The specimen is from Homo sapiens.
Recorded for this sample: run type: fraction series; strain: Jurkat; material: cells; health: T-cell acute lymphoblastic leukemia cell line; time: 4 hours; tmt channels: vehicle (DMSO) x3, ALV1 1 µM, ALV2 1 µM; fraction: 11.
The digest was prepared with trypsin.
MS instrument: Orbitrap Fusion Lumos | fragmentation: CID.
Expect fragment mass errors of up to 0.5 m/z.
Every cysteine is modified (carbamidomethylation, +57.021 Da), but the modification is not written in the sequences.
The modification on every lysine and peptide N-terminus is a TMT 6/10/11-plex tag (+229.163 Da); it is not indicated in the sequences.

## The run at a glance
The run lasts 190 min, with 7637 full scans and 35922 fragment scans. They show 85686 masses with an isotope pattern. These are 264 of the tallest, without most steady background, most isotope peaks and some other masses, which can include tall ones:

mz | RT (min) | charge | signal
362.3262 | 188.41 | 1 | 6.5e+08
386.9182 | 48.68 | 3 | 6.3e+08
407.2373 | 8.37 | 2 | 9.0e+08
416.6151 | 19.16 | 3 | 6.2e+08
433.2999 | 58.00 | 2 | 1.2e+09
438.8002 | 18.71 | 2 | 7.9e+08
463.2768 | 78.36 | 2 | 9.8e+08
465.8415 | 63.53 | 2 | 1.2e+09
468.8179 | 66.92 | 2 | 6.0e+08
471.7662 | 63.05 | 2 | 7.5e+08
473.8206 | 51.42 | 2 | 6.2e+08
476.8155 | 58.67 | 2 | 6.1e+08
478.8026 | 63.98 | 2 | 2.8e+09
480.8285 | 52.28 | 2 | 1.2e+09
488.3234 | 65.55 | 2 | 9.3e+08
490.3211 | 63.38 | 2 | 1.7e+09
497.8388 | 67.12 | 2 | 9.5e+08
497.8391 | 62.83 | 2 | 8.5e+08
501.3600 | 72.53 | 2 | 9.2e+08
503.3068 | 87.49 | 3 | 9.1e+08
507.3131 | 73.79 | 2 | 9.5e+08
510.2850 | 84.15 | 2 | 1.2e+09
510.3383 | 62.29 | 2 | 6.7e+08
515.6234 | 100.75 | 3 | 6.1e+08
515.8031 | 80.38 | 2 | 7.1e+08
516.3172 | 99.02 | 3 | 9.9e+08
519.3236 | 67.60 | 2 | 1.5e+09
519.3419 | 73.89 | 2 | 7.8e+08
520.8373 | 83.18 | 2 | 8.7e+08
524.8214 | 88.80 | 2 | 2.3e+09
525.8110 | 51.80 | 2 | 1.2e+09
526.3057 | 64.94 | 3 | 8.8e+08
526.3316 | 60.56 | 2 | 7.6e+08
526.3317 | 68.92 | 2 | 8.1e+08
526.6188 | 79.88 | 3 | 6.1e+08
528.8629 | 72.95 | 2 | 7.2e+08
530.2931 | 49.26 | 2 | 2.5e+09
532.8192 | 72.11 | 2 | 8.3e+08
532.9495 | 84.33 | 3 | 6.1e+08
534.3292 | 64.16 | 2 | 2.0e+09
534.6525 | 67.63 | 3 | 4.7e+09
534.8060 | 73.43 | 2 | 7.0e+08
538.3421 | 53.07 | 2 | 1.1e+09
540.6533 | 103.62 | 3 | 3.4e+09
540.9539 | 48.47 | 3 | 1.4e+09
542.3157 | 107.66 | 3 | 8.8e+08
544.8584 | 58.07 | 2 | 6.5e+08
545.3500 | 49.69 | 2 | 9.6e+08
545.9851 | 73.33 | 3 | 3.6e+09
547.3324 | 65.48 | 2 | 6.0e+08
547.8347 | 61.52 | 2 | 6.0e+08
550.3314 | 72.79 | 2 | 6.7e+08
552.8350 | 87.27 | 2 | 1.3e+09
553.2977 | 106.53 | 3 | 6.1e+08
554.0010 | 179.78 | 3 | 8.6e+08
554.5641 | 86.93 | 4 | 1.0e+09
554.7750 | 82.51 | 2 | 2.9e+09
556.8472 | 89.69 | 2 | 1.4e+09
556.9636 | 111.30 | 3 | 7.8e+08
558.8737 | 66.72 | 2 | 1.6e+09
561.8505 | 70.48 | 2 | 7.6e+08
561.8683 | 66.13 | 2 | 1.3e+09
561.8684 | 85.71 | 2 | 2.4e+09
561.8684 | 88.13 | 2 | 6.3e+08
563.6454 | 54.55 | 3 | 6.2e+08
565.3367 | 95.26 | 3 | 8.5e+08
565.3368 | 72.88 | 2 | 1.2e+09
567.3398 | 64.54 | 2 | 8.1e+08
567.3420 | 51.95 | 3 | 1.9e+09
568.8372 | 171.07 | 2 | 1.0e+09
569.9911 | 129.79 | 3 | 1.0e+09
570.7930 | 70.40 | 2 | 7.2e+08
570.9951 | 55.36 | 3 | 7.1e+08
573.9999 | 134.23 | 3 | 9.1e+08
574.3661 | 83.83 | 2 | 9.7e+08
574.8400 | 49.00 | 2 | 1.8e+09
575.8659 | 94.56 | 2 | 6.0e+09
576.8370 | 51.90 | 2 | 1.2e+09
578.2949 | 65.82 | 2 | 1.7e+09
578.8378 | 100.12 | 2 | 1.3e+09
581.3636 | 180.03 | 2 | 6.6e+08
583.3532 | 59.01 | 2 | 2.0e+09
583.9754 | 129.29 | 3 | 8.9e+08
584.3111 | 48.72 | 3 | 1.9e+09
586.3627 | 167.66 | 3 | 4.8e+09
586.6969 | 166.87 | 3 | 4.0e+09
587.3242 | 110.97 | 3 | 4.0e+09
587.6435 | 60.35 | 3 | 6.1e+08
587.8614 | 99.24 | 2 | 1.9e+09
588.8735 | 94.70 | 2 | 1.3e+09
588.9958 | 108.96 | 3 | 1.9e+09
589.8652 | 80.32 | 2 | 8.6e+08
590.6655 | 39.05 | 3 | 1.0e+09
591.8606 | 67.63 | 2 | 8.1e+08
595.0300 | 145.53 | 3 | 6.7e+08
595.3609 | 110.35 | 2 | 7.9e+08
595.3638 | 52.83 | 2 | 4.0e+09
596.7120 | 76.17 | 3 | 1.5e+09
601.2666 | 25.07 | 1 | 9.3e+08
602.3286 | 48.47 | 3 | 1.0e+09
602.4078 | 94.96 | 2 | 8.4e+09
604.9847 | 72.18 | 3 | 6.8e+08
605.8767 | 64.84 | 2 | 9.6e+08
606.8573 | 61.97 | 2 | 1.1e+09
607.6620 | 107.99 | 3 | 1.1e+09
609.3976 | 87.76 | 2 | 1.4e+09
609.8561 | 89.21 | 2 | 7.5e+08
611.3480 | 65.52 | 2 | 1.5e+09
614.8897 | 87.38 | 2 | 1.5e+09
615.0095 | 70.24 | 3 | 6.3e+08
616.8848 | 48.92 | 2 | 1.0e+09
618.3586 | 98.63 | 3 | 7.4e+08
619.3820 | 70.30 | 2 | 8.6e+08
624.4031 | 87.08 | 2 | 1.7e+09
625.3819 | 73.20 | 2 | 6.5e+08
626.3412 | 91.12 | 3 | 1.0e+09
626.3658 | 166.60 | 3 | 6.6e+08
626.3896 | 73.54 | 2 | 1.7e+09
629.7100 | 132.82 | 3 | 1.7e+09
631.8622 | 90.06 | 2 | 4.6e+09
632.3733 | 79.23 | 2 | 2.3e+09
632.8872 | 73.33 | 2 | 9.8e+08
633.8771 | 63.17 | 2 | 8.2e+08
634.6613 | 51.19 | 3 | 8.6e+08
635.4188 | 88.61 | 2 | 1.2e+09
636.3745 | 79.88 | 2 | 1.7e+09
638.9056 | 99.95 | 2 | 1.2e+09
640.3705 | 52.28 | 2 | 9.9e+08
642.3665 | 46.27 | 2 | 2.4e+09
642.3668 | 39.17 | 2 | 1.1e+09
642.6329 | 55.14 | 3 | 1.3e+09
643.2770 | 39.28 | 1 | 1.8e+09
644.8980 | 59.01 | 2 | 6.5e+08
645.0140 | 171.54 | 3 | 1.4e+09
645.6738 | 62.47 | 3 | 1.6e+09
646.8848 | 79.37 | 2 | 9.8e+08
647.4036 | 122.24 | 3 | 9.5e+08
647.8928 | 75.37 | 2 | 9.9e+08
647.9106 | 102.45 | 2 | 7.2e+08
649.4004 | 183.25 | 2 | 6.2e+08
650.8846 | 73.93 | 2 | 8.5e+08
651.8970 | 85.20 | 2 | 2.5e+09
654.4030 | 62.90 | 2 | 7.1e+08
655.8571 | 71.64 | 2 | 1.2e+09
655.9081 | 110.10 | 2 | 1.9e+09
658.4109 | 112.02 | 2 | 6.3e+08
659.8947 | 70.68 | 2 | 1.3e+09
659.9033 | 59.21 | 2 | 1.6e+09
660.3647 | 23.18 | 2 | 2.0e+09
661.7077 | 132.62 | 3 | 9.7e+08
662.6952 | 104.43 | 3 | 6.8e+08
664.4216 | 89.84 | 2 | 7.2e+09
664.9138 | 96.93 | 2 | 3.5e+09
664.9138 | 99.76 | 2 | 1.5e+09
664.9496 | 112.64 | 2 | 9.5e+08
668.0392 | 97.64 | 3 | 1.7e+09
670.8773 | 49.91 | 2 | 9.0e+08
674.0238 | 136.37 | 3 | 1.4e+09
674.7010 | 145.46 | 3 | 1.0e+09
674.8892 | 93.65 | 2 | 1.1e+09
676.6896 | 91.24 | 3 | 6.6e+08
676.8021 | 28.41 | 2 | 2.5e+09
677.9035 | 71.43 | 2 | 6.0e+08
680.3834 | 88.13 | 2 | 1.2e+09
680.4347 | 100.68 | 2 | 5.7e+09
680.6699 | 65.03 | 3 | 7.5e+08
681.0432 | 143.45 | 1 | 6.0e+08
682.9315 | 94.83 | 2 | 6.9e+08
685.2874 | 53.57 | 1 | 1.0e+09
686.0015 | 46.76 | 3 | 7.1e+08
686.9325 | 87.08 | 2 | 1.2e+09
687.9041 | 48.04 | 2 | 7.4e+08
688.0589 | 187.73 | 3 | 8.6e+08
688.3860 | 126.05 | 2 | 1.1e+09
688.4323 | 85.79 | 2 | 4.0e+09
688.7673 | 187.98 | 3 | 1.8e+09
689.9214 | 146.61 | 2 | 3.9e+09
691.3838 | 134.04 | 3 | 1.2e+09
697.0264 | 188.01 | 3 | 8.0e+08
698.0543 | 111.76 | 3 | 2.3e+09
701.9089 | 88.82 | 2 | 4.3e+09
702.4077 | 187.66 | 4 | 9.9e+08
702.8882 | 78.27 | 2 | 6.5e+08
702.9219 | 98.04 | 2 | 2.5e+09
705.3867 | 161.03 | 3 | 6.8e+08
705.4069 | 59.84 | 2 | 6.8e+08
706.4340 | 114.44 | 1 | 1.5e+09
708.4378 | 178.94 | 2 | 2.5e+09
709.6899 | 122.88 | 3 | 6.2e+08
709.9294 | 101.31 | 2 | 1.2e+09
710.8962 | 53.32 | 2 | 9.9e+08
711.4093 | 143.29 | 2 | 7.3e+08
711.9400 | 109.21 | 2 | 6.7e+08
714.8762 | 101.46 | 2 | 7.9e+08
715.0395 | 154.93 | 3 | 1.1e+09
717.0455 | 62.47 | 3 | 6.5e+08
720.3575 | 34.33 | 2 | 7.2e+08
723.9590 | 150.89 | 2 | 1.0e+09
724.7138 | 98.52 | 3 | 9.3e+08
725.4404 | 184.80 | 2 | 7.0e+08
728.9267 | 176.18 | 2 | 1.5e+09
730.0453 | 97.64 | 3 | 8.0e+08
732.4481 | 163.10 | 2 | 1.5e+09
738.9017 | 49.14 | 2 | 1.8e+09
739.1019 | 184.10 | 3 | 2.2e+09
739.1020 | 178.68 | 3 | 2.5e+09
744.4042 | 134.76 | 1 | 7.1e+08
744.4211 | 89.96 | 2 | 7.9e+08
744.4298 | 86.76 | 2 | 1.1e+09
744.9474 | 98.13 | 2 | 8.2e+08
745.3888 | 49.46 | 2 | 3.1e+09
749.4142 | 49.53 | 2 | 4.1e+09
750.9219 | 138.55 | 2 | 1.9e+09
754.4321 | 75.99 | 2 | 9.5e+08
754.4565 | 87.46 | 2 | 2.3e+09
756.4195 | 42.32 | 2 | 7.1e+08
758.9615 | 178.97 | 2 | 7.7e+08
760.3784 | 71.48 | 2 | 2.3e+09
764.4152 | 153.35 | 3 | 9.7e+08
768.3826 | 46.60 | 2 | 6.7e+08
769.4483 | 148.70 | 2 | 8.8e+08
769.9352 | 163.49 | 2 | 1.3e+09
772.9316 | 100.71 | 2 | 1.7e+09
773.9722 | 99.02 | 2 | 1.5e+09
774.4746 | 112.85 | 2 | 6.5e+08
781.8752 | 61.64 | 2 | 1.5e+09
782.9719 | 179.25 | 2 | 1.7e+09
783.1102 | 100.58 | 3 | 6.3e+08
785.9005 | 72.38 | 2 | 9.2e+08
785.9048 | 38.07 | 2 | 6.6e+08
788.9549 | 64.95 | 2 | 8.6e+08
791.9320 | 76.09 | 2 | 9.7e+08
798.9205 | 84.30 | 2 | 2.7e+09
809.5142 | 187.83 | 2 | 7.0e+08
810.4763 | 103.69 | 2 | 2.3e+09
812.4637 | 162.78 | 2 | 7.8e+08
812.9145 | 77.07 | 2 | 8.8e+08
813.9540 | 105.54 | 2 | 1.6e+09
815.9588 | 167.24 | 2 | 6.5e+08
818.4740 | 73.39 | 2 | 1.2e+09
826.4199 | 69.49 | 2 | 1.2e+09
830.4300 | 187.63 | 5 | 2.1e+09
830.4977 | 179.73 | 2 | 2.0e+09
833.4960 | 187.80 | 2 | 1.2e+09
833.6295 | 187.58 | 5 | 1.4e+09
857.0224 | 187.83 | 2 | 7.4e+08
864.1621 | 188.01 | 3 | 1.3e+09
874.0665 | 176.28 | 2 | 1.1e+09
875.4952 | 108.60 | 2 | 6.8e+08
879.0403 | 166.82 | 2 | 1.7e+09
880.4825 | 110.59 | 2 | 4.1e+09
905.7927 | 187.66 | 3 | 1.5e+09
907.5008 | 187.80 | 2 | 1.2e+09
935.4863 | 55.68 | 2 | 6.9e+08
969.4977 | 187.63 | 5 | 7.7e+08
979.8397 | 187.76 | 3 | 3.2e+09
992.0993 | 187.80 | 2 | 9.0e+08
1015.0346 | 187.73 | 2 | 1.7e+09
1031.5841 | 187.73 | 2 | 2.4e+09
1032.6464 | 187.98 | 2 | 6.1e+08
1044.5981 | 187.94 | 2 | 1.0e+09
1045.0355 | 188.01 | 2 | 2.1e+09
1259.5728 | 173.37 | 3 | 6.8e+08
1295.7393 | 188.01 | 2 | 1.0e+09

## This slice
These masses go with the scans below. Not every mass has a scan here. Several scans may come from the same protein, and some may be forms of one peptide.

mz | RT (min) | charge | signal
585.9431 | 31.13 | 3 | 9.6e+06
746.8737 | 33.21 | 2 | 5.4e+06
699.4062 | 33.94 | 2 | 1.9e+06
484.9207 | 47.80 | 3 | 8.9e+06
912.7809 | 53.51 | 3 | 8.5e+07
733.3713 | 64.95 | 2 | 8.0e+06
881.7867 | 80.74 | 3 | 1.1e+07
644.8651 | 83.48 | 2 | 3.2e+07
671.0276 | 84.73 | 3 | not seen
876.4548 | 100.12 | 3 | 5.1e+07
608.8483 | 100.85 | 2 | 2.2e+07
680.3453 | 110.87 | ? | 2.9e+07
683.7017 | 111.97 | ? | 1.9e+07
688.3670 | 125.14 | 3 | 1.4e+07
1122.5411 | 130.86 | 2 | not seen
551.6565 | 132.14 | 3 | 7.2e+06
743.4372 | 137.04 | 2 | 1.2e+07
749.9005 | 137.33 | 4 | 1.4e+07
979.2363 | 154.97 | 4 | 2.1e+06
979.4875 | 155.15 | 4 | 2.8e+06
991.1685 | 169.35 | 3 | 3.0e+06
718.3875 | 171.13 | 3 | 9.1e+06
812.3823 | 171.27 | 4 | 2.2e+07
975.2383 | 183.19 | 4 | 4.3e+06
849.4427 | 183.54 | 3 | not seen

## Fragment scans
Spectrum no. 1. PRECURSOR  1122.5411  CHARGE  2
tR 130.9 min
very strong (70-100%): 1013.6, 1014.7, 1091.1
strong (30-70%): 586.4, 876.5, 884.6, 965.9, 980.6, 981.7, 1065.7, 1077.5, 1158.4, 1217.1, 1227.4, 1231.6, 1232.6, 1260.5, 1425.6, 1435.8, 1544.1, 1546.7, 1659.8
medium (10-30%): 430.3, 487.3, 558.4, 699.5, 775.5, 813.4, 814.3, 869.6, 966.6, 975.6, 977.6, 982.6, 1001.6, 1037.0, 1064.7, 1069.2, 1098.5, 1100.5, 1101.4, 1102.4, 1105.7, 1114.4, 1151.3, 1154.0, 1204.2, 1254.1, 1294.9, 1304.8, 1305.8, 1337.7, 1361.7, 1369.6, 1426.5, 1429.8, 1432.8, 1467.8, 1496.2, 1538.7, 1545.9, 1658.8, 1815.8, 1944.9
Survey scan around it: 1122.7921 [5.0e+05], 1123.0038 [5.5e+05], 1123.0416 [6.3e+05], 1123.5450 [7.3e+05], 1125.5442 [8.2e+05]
Potential peptides: {"AEGVINAEIPNCWECPR": "99%"}
Identified fragments: b2 430.3, b3 487.3, a4 558.4, b4 586.4, b5 699.5, b6 813.4, b7 884.6, b8 1013.6, b8 iso1 1014.7, y8-H2O 1100.5, y9 1231.6, b11 1337.7, y12 1545.9, y13 1658.8, a15 1944.9

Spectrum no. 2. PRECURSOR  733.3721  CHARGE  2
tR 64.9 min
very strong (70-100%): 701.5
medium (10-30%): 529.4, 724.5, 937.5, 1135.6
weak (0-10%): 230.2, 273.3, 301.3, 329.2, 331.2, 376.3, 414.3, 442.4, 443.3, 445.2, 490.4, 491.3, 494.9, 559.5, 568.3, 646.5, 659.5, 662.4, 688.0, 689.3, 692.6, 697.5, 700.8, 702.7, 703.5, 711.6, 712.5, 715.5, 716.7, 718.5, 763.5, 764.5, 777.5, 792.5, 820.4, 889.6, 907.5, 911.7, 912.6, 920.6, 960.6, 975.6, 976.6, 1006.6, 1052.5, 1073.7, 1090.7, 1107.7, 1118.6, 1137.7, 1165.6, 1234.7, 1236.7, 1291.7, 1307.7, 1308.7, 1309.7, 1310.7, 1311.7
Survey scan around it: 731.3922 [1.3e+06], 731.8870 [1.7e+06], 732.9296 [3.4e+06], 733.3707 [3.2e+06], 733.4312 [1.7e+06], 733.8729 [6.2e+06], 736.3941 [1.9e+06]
Potential peptides: {"ALDCMSVEVGR": "99%"}
Identified fragments: b1 301.3, y3 331.2, b2 414.3, b3 529.4, y6 646.5, b4 689.3, precursor-H2O²⁺ 724.5, b5 820.4, b6-H2O 889.6, b6 907.5, y8 937.5, b7 1006.6, y9 1052.5, b8 1135.6, y10 1165.6, b9 1234.7, b10 1291.7

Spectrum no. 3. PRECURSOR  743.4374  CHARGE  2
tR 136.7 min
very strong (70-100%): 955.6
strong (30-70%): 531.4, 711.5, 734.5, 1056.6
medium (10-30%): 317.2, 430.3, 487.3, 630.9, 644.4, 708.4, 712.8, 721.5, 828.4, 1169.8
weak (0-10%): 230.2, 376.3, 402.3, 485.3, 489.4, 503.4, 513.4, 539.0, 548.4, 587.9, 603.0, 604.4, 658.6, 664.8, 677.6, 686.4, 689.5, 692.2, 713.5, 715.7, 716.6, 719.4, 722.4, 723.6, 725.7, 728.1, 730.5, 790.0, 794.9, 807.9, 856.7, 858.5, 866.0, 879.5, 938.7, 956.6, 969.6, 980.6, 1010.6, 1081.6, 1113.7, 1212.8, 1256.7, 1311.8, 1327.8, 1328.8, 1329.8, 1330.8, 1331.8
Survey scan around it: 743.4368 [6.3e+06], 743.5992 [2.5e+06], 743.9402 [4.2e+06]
Potential peptides: {"SLTPPMLSGVVR": "99%"}
Identified fragments: b1 317.2, a2 402.3, y4 or b2 430.3, a3 503.4, b3-H2O 513.4, b3 531.4, precursor-H2O²⁺ 734.5, b6 856.7, y8 858.5, y9 955.6, y9 iso1 956.6, b7 969.6, y10 1056.6, b9 1113.7, y11 1169.8, b10 1212.8, b11 1311.8

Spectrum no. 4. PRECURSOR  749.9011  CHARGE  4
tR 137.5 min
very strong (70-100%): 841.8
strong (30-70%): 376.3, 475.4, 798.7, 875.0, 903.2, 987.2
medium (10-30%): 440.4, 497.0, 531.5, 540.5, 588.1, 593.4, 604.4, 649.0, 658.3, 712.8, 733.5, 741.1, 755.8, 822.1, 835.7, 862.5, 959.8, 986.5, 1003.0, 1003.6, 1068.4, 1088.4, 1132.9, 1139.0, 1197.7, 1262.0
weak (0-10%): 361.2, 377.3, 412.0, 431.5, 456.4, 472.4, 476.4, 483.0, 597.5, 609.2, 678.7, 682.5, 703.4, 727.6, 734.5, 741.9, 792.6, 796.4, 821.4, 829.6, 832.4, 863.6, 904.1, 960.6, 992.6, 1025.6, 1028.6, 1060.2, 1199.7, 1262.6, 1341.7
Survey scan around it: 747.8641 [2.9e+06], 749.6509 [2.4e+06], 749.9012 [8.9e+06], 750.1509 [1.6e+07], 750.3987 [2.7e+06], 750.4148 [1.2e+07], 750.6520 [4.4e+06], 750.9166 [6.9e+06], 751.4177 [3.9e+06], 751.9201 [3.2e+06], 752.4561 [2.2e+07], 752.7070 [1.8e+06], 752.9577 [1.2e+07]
Potential peptides: {"LLHQTGLSLYSTSHGFYEEEVK": "99%"}
Identified fragments: b4²⁺ 361.2, y1 376.3, y1 iso1 377.3, b5²⁺ 412.0, b6²⁺ 440.4, b2 456.4, y2 475.4, y2 iso1 476.4, b7²⁺ 497.0, b8²⁺ 540.5, b3 593.4, y3 604.4, b15³⁺ 609.2, b16³⁺ 658.3, b10²⁺ 678.7, b4-H2O 703.4, y10²⁺ 727.6, y4 733.5, y4 iso1 734.5, b19³⁺ 798.7, y12²⁺ 821.4, b20³⁺ or y20-H2O³⁺ 841.8, y5 862.5, y5 iso1 863.6, y13²⁺ 903.2, y14²⁺ 959.8, b16²⁺ 986.5, b7 992.6, y15²⁺ 1003.0, y6 1025.6, b17²⁺ 1068.4, y17²⁺ 1088.4, b18²⁺ 1132.9, y18²⁺ 1139.0

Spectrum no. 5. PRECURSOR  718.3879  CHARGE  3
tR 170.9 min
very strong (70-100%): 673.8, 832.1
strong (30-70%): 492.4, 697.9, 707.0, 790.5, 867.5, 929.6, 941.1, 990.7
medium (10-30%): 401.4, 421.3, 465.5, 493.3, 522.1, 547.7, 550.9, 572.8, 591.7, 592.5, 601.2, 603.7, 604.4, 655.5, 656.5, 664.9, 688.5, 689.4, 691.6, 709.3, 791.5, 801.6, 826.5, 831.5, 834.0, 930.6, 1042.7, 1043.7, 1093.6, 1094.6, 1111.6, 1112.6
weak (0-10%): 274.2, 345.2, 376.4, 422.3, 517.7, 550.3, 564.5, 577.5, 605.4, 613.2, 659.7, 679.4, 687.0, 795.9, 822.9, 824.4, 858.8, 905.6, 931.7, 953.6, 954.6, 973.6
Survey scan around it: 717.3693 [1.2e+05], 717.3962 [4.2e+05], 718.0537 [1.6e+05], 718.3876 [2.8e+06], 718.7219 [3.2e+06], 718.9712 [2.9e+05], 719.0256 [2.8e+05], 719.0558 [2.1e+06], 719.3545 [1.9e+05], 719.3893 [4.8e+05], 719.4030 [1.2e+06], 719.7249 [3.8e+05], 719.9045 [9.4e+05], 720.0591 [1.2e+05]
Potential peptides: {"SLEELQIGTYANIAM[+15.9949]VR": "99%"}
Identified fragments: y2 274.2, y3 421.3, y3 iso1 422.3, y4 492.4, y4 iso1 493.3, b9²⁺ 601.2, y5 605.4, y11²⁺ 613.2, b10-H2O²⁺ 673.8, b4 688.5, b4 iso1 689.4, y7 790.5, y7 iso1 791.5, b5 801.6, b13²⁺ 831.5, b14²⁺ 867.5, b6 929.6, y8 953.6, y8 iso1 954.6, b7 1042.7, y10-NH3 1094.6, y10 1111.6

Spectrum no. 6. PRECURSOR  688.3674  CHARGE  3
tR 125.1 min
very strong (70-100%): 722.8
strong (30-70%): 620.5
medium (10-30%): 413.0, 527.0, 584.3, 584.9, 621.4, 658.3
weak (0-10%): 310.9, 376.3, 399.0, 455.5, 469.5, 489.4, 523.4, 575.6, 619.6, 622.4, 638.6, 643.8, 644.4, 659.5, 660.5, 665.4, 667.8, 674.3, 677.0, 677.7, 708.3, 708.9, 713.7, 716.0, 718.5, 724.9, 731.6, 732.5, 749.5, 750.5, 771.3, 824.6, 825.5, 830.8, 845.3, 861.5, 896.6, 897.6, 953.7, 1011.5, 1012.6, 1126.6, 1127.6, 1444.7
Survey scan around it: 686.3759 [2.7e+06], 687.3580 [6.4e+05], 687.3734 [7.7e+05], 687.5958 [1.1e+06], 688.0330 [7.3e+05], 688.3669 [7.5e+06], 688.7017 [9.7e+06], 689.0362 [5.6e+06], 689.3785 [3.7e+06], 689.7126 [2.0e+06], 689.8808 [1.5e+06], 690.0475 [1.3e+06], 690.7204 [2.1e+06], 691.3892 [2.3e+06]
Potential peptides: {"IGTGEHIDDFEPFK": "99%"}
Identified fragments: y3²⁺ 310.9, y1 376.3, b6²⁺ 413.0, b7²⁺ 469.5, y2 523.4, b8²⁺ 527.0, b9²⁺ 584.3, y3 620.5, y3 iso1 621.4, b10²⁺ 658.3, b11²⁺ 722.8, y4 749.5, b6 824.6, b6 iso1 825.5, y5 896.6, y5 iso1 897.6, y7 1126.6

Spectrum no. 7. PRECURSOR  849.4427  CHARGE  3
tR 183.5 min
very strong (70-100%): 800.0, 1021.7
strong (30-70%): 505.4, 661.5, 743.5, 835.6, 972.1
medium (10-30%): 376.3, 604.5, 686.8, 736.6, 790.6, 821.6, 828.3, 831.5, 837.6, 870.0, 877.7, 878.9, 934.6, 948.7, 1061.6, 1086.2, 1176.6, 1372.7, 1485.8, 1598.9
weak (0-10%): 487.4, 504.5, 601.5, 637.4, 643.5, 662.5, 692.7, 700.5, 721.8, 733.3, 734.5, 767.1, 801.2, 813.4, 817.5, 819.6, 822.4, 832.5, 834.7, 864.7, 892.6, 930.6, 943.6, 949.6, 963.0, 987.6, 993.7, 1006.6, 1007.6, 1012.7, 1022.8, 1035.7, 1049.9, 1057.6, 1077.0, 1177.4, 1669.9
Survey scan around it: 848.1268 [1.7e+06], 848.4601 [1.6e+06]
Potential peptides: {"YGSYTEMDPVIIASEGVEK": "99%"}
Identified fragments: y1 376.3, y2-H2O 487.4, y2 505.4, y3 604.5, b9²⁺ or y10²⁺ 637.4, y4-H2O 643.5, y4 661.5, y4 iso1 662.5, b10²⁺ 686.8, b4 700.5, y12²⁺ or b11²⁺ 743.5, y5 790.6, b12²⁺ 800.0, b13²⁺ 835.6, y14-H2O²⁺ 864.7, b14-H2O²⁺ 870.0, y6 877.7, b14²⁺ 878.9, y7-H2O or b6 930.6, b15-H2O²⁺ 934.6, b15²⁺ 943.6, y7 948.7, y7 iso1 949.6, b16-H2O²⁺ 963.0, b16²⁺ 972.1, b17-H2O²⁺ 1012.7, b17²⁺ 1021.7, y8 or b7 1061.6, b18²⁺ 1086.2, b8 1176.6, b10 1372.7, b11 1485.8, b12 1598.9, b13 1669.9

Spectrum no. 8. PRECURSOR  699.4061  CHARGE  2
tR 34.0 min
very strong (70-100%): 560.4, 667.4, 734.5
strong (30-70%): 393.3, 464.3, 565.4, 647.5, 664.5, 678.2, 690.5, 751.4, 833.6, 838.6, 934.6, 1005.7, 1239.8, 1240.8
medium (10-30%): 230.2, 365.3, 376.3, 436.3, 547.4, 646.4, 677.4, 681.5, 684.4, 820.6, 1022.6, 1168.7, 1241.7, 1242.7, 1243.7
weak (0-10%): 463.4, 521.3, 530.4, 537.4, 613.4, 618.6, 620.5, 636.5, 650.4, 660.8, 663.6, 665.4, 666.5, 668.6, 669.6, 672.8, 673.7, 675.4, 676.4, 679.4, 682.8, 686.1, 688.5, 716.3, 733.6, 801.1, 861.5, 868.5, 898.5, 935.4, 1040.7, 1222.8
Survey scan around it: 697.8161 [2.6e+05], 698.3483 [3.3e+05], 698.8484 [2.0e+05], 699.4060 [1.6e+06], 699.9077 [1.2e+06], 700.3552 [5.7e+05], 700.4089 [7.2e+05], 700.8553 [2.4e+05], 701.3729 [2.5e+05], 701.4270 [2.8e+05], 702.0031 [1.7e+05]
Potential peptides: {"YATVSSPSK": "99%"}
Identified fragments: a1 365.3, y1 376.3, b1 393.3, a2 436.3, y2 463.4, b2 464.3, a3 537.4, b3-H2O 547.4, y3 560.4, b3 565.4, a4 636.5, b4-H2O 646.4, y4 647.5, b4 664.5, b4 iso1 665.4, precursor-H2O²⁺ 690.5, b5-H2O 733.6, y5 734.5, b5 751.4, b6-H2O 820.6, y6 833.6, b6 838.6, y7 934.6, y8 1005.7, b8 1022.6

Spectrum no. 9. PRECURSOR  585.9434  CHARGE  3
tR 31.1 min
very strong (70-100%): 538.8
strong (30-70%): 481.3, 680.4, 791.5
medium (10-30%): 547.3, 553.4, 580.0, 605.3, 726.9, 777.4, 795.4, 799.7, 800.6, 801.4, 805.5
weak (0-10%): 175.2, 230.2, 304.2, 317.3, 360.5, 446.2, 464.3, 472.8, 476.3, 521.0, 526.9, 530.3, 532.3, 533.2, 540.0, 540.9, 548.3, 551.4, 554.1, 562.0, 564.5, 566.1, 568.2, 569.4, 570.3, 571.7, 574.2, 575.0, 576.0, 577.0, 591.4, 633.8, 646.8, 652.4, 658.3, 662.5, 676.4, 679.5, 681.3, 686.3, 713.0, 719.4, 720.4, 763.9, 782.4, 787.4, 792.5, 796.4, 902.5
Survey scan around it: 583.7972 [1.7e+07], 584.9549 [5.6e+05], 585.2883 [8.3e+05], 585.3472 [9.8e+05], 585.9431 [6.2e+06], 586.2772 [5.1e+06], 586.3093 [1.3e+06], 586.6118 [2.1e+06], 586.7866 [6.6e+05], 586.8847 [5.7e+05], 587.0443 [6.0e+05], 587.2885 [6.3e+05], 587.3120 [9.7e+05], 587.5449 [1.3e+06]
Potential peptides: {"SFSEDREEGWER": "99%"}
Identified fragments: y1 175.2, y2 304.2, b1 317.3, b2 464.3, b6²⁺ 476.3, y7²⁺ 481.3, y8²⁺ 538.8, b7²⁺ 540.9, y4 547.3, y4 iso1 548.3, b3 551.4, precursor-H2O³⁺ 580.0, b8²⁺ 605.3, b9²⁺ 633.8, y10²⁺ 646.8, y5-H2O 658.3, y5 676.4, b4 680.4, b4 iso1 681.3, y11²⁺ 720.4, b10²⁺ 726.9, b5-H2O 777.4, b11²⁺ 791.5, b5 795.4, b5 iso1 796.4, y6 805.5

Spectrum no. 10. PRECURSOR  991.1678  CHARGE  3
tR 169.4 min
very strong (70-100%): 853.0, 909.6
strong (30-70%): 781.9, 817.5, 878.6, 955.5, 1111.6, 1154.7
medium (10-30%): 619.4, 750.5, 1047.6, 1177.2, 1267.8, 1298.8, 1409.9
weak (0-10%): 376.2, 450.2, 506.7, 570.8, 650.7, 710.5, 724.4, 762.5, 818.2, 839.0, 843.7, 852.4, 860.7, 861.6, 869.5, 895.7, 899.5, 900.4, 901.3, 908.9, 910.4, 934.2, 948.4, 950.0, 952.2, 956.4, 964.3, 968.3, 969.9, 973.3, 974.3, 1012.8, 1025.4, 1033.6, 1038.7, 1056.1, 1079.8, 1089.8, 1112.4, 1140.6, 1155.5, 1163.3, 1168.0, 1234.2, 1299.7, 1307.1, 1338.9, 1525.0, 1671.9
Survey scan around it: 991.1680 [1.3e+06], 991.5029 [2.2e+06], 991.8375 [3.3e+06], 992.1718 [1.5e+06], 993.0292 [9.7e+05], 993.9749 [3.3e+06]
Potential peptides: {"AVTCTHLQCFDAALYLQMNEK": "99%"}
Identified fragments: b8²⁺ 570.8, y3 619.4, b9²⁺ 650.7, b10²⁺ 724.4, y4 750.5, b5 762.5, b11²⁺ 781.9, b12²⁺ 817.5, b13²⁺ 853.0, y5-NH3 861.6, y5 878.6, b6 899.5, b6 iso1 900.4, b14²⁺ 909.6, b7 1012.8, b16²⁺ 1047.6, b17²⁺ 1111.6, b8 1140.6, y7 1154.7, y7 iso1 1155.5, b18²⁺ 1177.2, b19²⁺ 1234.2, y8 1267.8, b20²⁺ 1298.8, y9 1338.9, y10 1409.9, y11 1525.0, y12 1671.9

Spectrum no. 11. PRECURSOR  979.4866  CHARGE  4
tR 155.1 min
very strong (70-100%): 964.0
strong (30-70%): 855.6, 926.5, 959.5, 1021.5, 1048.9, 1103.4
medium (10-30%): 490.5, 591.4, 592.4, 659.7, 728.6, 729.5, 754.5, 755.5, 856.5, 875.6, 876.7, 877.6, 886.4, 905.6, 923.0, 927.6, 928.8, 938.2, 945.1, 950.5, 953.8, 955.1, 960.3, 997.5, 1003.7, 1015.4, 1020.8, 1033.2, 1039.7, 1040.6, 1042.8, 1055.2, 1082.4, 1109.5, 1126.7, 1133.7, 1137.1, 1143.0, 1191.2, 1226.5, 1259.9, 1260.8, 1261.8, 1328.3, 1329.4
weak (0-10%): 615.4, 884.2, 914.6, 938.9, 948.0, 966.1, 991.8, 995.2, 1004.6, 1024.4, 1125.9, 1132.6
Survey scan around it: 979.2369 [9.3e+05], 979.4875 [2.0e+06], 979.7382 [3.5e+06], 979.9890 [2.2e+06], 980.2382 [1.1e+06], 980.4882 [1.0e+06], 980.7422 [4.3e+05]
Potential peptides: {"GLQSIFQEQGM[+15.9949]AESVHTWQDHGYLATYTNK selected as M+1": "85%"}
Identified fragments: y2 490.5, y3 591.4, y3 iso1 592.4, b4 615.4, b5 728.6, b5 iso1 729.5, y4 754.5, y4 iso1 755.5, y5 855.6, y5 iso1 856.5, b6 875.6, y6 926.5, y6 iso1 927.6, b23³⁺ 959.5, y14²⁺ 964.0, b7 1003.7, b7 iso1 1004.6, y7 1039.7, y7 iso1 1040.6, y16²⁺ 1082.4, y17²⁺ 1125.9, b8 1132.6, b20²⁺ or y9 1259.9, b9 1260.8, b9 iso1 1261.8

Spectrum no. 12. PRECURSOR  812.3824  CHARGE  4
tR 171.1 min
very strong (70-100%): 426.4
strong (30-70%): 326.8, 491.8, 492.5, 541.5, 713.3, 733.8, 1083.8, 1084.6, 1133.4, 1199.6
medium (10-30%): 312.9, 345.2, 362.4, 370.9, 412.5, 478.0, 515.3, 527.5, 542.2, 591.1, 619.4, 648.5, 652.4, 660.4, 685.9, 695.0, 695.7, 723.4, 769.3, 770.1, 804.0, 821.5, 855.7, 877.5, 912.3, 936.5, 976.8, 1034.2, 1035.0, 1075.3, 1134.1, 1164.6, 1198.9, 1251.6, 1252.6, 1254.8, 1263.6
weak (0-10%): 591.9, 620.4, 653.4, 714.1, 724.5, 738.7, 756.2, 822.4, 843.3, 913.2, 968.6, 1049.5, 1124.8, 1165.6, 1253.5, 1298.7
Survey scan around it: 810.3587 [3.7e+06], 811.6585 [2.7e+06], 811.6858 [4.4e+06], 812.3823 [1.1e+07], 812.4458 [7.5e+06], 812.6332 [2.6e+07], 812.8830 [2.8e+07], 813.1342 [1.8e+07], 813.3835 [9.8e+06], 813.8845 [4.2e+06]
Potential peptides: {"DLGHAQMVVDELFSSHSDLDSDSELDR": "99%"}
Identified fragments: b4²⁺ 326.8, b1 345.2, b5²⁺ 362.4, b6²⁺ 426.4, b7²⁺ 491.8, b3 515.3, b8²⁺ 541.5, b9²⁺ 591.1, y5 619.4, y5 iso1 620.4, b10²⁺ 648.5, b4 652.4, b4 iso1 653.4, y12²⁺ or b17³⁺ 695.0, b11²⁺ 713.3, b5 723.4, b5 iso1 724.5, b18³⁺ 733.8, y13²⁺ 738.7, b12²⁺ 769.3, y7 821.5, y7 iso1 822.4, b13²⁺ 843.3, y15²⁺ 855.7, y16²⁺ 912.3, y8 936.5, y17²⁺ 976.8, y18²⁺ 1034.2, y9 1049.5, y19²⁺ 1083.8, y20²⁺ 1133.4, y10 1164.6, y10 iso1 1165.6, y21²⁺ 1198.9, y11 1251.6

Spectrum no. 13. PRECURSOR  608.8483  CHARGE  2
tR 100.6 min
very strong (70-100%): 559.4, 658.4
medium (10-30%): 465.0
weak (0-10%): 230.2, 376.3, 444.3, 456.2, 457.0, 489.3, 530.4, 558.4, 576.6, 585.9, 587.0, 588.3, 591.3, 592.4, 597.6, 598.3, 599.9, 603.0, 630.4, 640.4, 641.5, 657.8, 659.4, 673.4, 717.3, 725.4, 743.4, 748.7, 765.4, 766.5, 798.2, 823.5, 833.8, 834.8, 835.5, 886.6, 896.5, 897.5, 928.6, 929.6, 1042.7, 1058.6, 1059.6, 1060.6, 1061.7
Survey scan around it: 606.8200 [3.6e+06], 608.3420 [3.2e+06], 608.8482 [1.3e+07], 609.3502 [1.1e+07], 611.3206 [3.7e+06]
Potential peptides: {"TLDPSWLR": "99%"}
Identified fragments: b3 559.4, precursor-H2O²⁺ 599.9, y5 658.4, y5 iso1 659.4, b6 929.6, b7 1042.7

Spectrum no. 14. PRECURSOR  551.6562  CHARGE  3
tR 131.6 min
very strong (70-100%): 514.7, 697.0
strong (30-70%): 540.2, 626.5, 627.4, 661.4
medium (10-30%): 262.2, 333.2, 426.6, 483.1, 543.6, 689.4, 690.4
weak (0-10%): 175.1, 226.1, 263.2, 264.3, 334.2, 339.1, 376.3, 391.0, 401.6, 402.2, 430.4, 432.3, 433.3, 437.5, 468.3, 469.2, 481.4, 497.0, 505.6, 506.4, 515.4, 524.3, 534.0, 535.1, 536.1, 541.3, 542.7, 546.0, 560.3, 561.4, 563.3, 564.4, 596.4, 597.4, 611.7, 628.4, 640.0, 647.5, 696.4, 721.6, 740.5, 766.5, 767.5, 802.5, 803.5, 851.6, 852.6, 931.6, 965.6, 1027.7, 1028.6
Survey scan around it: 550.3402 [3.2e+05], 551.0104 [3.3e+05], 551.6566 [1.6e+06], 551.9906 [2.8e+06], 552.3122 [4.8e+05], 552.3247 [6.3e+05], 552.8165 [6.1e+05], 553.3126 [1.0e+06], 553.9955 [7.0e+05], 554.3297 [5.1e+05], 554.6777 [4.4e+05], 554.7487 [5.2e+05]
Potential peptides: {"SLPVPGALEQVASR": "99%"}
Identified fragments: y1 175.1, y2 262.2, y3 333.2, b7²⁺ 426.6, b2 430.4, y4 432.3, y4 iso1 433.3, b8²⁺ 483.1, y10-H2O²⁺ or y10-NH3²⁺ 505.6, y10²⁺ 514.7, y5 560.3, b4 626.5, y6 689.4, b12²⁺ 696.4, y7 802.5, b7 851.6, y10 1027.7

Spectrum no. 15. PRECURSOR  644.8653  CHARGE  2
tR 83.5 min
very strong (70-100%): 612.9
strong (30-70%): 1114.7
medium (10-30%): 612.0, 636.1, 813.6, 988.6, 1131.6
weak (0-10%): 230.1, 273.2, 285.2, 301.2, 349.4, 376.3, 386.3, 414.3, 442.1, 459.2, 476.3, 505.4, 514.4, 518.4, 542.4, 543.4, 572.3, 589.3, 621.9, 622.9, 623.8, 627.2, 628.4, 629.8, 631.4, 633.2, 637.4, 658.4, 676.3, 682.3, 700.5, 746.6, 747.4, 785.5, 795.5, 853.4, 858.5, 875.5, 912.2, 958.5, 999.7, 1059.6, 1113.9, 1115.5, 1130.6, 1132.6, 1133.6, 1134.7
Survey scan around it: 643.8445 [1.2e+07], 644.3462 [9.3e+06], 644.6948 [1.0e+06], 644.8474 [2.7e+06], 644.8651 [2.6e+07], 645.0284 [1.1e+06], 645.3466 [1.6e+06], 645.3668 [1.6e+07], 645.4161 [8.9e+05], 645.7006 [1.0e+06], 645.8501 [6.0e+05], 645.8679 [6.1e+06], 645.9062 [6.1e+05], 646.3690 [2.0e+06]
Potential peptides: {"ALQASLWDR": "99%"}
Identified fragments: b1 301.2, a2 386.3, b2 414.3, y3-NH3 459.2, b3 542.4, b3 iso1 543.4, y4 589.3, precursor-H2O²⁺ 636.1, y5-H2O 658.4, y5 676.3, b5-H2O 682.3, b5 700.5, y6 747.4, b6-H2O 795.5, b6 813.6, y7 875.5, y8 988.6, b7 999.7, b8 1114.7, b8 iso1 1115.5

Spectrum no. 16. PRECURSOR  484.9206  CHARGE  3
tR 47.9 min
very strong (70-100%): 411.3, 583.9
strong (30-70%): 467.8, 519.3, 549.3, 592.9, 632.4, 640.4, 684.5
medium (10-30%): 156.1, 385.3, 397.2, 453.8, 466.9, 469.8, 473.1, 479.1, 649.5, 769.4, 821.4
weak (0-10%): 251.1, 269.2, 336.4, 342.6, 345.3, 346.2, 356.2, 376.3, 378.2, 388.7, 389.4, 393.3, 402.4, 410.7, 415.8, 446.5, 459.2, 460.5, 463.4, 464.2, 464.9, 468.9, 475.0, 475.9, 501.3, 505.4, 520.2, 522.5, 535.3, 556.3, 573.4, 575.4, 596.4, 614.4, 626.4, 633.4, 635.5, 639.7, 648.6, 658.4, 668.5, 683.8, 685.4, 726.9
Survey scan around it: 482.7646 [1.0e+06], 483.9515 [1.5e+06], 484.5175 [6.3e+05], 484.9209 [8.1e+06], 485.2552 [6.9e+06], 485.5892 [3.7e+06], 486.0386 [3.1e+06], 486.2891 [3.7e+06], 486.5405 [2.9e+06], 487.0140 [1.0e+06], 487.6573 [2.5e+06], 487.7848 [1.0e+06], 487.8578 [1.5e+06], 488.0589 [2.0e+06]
Potential peptides: {"YYQHLYSIH": "99%"}
Identified fragments: y1 156.1, y2 269.2, y3 356.2, y6²⁺ 385.3, b1 393.3, b4²⁺ 411.3, b5²⁺ 467.8, precursor-H2O³⁺ 479.1, y4-H2O 501.3, y4 519.3, y4 iso1 520.2, b6²⁺ 549.3, b2 556.3, b7-H2O²⁺ 583.9, b7²⁺ 592.9, y5-H2O 614.4, y5 632.4, y5 iso1 633.4, b8-H2O²⁺ 640.4, b8²⁺ 649.5, b3 684.5, b3 iso1 685.4, y6 769.4, b4 821.4

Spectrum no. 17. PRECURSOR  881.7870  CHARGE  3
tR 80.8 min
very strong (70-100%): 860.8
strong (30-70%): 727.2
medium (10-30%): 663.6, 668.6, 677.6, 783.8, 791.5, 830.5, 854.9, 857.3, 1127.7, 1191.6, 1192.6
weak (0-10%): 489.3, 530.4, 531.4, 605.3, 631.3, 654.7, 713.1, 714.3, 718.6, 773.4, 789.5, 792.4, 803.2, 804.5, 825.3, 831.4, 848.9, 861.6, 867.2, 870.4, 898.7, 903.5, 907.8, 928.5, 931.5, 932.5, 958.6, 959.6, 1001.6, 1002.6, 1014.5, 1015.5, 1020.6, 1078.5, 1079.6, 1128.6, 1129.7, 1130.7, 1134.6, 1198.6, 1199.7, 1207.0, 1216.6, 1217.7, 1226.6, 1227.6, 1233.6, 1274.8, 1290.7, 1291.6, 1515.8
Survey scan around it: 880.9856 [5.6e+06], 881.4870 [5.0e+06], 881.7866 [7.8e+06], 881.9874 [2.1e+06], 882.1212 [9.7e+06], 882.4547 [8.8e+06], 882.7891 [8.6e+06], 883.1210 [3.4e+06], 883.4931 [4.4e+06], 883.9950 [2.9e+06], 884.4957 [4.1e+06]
Potential peptides: {"TELSMPIQSHVIM[+15.9949]TPQSQSAGR": "99%"}
Identified fragments: y6 605.3, b10-H2O²⁺ 668.6, b10²⁺ 677.6, b11²⁺ 727.2, b5-H2O 773.4, b12²⁺ 783.8, b5 791.5, b5 iso1 792.4, y8 830.5, y8 iso1 831.4, b13²⁺ 857.3, b14-H2O²⁺ 898.7, y9 931.5, y9 iso1 932.5, b7 1001.6, b7 iso1 1002.6, y10 1078.5, y10 iso1 1079.6, b18²⁺ 1127.7, y11 1191.6, y11 iso1 1192.6, b9 1216.6, b9 iso1 1217.7, y12 1290.7, y12 iso1 1291.6

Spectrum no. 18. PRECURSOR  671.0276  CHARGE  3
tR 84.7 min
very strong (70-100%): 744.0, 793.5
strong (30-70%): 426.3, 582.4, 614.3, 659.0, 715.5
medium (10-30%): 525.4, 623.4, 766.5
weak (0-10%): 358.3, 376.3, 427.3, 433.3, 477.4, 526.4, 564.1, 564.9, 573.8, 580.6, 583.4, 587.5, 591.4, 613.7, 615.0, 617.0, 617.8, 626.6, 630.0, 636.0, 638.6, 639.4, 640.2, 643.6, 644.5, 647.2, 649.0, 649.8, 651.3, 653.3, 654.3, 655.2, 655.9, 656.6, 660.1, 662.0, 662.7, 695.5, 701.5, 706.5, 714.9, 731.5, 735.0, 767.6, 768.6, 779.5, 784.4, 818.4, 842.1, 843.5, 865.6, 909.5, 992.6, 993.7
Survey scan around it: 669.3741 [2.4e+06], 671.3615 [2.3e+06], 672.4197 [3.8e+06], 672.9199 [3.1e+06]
Potential peptides: {"QPSDSVSDTVALGVPGPR": "99%"}
Identified fragments: b1 358.3, y4 426.3, y9²⁺ 433.3, y5 525.4, y5 iso1 526.4, b9-H2O²⁺ 564.9, b9²⁺ 573.8, y6 582.4, y6 iso1 583.4, b10-H2O²⁺ 614.3, b10²⁺ 623.4, b11-H2O²⁺ 649.8, b11²⁺ 659.0, y7 695.5, b12-H2O²⁺ 706.5, b12²⁺ 715.5, b13²⁺ 744.0, y8 766.5, y8 iso1 767.6, b14²⁺ 793.5, b6 843.5, y9 865.6

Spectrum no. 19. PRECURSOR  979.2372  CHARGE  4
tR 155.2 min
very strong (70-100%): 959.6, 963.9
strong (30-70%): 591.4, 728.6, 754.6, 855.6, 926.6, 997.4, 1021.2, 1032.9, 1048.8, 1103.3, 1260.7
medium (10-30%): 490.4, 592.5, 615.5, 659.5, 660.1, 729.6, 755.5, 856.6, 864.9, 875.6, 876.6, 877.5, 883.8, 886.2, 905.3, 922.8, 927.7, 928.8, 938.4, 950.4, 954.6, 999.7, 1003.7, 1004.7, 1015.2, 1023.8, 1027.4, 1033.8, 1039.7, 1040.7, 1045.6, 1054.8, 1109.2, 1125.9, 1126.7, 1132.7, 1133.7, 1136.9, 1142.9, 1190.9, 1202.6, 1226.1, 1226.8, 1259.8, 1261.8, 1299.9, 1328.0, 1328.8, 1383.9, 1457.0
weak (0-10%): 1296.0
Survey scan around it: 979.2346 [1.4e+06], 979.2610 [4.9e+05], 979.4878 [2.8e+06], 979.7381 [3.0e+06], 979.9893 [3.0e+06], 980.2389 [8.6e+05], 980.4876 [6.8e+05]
Potential peptides: {"GLQSIFQEQGM[+15.9949]AESVHTWQDHGYLATYTNK": "99%"}
Identified fragments: y2 490.4, y3 591.4, y3 iso1 592.5, b4 615.5, b5 728.6, b5 iso1 729.6, y4 754.6, y4 iso1 755.5, y5 855.6, y5 iso1 856.6, b6 875.6, y6 926.6, y6 iso1 927.7, b23³⁺ 959.6, b7 1003.7, b7 iso1 1004.7, y15-H2O²⁺ 1023.8, y15²⁺ 1032.9, y7 1039.7, y7 iso1 1040.7, y17²⁺ 1125.9, b8 1132.7, y19²⁺ 1226.1, y9 1259.8, b9 1260.7, b9 iso1 1261.8, y21²⁺ 1328.0

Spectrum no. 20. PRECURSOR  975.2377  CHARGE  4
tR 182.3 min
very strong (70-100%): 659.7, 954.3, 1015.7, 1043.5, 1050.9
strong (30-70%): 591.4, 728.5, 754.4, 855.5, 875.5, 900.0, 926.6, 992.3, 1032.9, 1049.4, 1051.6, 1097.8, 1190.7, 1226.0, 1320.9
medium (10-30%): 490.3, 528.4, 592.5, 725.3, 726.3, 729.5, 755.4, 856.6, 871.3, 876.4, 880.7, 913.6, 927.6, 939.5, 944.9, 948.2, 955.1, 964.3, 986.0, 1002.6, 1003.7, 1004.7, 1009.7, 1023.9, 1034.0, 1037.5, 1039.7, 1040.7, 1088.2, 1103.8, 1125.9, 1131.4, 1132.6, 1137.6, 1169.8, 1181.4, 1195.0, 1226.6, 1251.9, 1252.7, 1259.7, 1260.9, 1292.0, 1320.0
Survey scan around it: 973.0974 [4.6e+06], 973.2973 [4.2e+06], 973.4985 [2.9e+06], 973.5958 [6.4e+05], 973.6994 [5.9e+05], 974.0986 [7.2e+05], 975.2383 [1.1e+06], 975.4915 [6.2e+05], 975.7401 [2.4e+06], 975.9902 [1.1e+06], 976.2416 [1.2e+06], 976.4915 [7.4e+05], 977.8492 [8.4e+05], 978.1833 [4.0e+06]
Relative to scan 19, the neutral mass is about 16.00 Da lighter. Recurring here: scan 19's y4, y5, y6, y7, y9, y15²⁺, y17²⁺ and y19²⁺.
Potential peptides: {"GLQSIFQEQGMAESVHTWQDHGYLATYTNK": "99%"}
Identified fragments: y2 490.3, b3 528.4, y3 591.4, y3 iso1 592.5, b5 728.5, b5 iso1 729.5, y4 754.4, y5 855.5, y5 iso1 856.6, b6 875.5, b6 iso1 876.4, y13²⁺ 913.6, y6 926.6, b7 1003.7, b7 iso1 1004.7, y15²⁺ 1032.9, b17²⁺ 1037.5, y7 1039.7, y17²⁺ 1125.9, b8 1132.6, y19²⁺ 1226.0, y9 1259.7, b21²⁺ or y21²⁺ 1320.0

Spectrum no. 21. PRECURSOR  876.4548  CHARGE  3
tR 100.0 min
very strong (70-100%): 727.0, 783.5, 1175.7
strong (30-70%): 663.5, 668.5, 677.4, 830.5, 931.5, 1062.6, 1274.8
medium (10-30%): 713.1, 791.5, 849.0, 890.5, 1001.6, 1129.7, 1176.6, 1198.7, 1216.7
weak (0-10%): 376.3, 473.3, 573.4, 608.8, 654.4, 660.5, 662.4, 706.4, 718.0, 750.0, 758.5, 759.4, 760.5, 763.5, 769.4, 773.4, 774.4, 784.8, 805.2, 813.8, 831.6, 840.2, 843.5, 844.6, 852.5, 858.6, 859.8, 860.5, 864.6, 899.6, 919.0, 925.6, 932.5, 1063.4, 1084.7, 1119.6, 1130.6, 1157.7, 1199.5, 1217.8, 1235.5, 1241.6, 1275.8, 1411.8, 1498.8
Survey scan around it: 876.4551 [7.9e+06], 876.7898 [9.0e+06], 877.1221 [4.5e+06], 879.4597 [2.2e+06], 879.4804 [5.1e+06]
Relative to scan 17, the neutral mass is about 16.00 Da lighter. Shared peaks include scan 17's b5, b7, b9, b10²⁺, b11²⁺, b12²⁺, y8 and y9. Shifted by that mass, divided by the ion's charge: scan 17's b13²⁺ to 849.0, y10 to 1062.6, y11 to 1175.7, y12 to 1274.8.
Potential peptides: {"TELSMPIQSHVIMTPQSQSAGR": "99%"}
Identified fragments: b3 573.4, b4 660.5, b10²⁺ 677.4, y13²⁺ 706.4, b11²⁺ 727.0, y14²⁺ 750.0, a5 763.5, b5-H2O 773.4, b5-H2O iso1 774.4, b12²⁺ 783.5, b5 791.5, y8 830.5, y8 iso1 831.6, b13²⁺ 849.0, a6 860.5, b14-H2O²⁺ 890.5, b14²⁺ 899.6, y17²⁺ 919.0, y9 931.5, y9 iso1 932.5, b7 1001.6, y10 1062.6, y10 iso1 1063.4, y20²⁺ 1084.7, b8 1129.7, b8 iso1 1130.6, y11-H2O 1157.7, y11 1175.7, y11 iso1 1176.6, b20²⁺ or b9-H2O 1198.7, b9 1216.7, b9 iso1 1217.8, y12 1274.8, y12 iso1 1275.8, y13 1411.8, y14 1498.8

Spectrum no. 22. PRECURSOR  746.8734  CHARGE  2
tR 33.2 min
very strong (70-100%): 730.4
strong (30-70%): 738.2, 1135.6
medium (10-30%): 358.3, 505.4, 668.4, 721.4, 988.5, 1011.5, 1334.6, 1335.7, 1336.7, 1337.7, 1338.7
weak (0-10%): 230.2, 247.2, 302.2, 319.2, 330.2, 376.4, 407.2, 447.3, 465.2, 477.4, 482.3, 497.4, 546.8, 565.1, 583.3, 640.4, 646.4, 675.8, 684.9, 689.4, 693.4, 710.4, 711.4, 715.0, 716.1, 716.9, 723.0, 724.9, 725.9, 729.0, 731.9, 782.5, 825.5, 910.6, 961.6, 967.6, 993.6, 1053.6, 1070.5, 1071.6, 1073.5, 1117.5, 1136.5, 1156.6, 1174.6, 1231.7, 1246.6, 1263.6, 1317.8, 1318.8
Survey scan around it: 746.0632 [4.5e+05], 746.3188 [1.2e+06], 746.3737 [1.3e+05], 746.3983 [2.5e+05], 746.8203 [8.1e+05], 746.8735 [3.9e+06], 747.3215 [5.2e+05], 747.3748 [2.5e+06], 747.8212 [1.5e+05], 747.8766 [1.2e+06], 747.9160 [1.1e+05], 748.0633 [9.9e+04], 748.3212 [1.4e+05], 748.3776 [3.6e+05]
Potential peptides: {"QFYNQTYGSR": "99%"}
Identified fragments: y3 319.2, a1 330.2, b1 358.3, y4-NH3 465.2, a2 477.4, y4 482.3, b2 505.4, y5 583.3, a3 640.4, b3 668.4, y6-H2O 693.4, y6 711.4, precursor-H2O²⁺ 738.2, b4 782.5, y7 825.5, b5 910.6, y8 988.5, b6-H2O 993.6, b6 1011.5, y9-H2O 1117.5, y9 1135.6, y9 iso1 1136.5, b7-H2O 1156.6, b7 1174.6, b8 1231.7, b9 1318.8

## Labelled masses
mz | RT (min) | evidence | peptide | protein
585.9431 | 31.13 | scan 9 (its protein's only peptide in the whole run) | SFSEDREEGWER | MAST3 (rests on one peptide)
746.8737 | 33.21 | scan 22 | QFYNQTYGSR | OTUD4
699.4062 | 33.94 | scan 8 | YATVSSPSK | OTUD4
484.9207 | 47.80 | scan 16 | YYQHLYSIH | DCTN1
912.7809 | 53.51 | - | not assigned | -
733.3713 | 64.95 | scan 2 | ALDCMSVEVGR | DCTN1
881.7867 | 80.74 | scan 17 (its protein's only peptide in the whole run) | TELSMPIQSHVIM[+15.9949]TPQSQSAGR | ATF7 (rests on one peptide)
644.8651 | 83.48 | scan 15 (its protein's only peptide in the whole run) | ALQASLWDR | RHBDD1 (rests on one peptide)
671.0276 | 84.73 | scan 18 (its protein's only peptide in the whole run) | QPSDSVSDTVALGVPGPR | PACS2 (rests on one peptide)
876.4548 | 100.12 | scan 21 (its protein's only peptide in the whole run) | TELSMPIQSHVIMTPQSQSAGR | ATF7 (rests on one peptide)
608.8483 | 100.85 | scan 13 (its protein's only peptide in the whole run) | TLDPSWLR | ABCB8 (rests on one peptide)
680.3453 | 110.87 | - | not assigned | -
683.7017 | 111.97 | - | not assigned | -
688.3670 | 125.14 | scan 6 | IGTGEHIDDFEPFK | SRP54
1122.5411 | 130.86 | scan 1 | AEGVINAEIPNCWECPR | FBXL19
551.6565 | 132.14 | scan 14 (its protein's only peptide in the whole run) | SLPVPGALEQVASR | WIZ (or a close relative) (rests on one peptide)
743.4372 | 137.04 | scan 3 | SLTPPMLSGVVR | FBXL19
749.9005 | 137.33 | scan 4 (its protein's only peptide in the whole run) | LLHQTGLSLYSTSHGFYEEEVK | ECHDC1 (rests on one peptide)
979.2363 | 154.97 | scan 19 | GLQSIFQEQGM[+15.9949]AESVHTWQDHGYLATYTNK | SMS
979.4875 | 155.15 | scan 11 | GLQSIFQEQGM[+15.9949]AESVHTWQDHGYLATYTNK selected as M+1 | SMS
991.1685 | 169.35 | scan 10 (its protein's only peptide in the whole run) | AVTCTHLQCFDAALYLQMNEK | PIAS2 (rests on one peptide)
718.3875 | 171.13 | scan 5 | SLEELQIGTYANIAM[+15.9949]VR | PRKAG1
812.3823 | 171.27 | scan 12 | DLGHAQMVVDELFSSHSDLDSDSELDR | NUP133
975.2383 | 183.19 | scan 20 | GLQSIFQEQGMAESVHTWQDHGYLATYTNK | SMS
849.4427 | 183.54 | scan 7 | YGSYTEMDPVIIASEGVEK | SRP54

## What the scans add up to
- Scans 1 and 3: 2 peptides of F-box/LRR-repeat protein 19 (FBXL19, Q6PCT2). These scans cover residues 131-147 and 471-482 of its 694 residues.
- Scans 2 and 16: 2 peptides of Dynactin subunit 1 (DCTN1, Q14203). These scans cover residues 726-734 and 756-766 of its 1278 residues.
- Scans 6 and 7: 2 peptides of Signal recognition particle subunit SRP54 (SRP54, P61011). These scans cover residues 160-178 and 273-286 of its 504 residues.
- Scans 8 and 22: 2 peptides of OTU domain-containing protein 4 (OTUD4, Q01804). These scans cover residues 541-549 and 1041-1050 of its 1114 residues.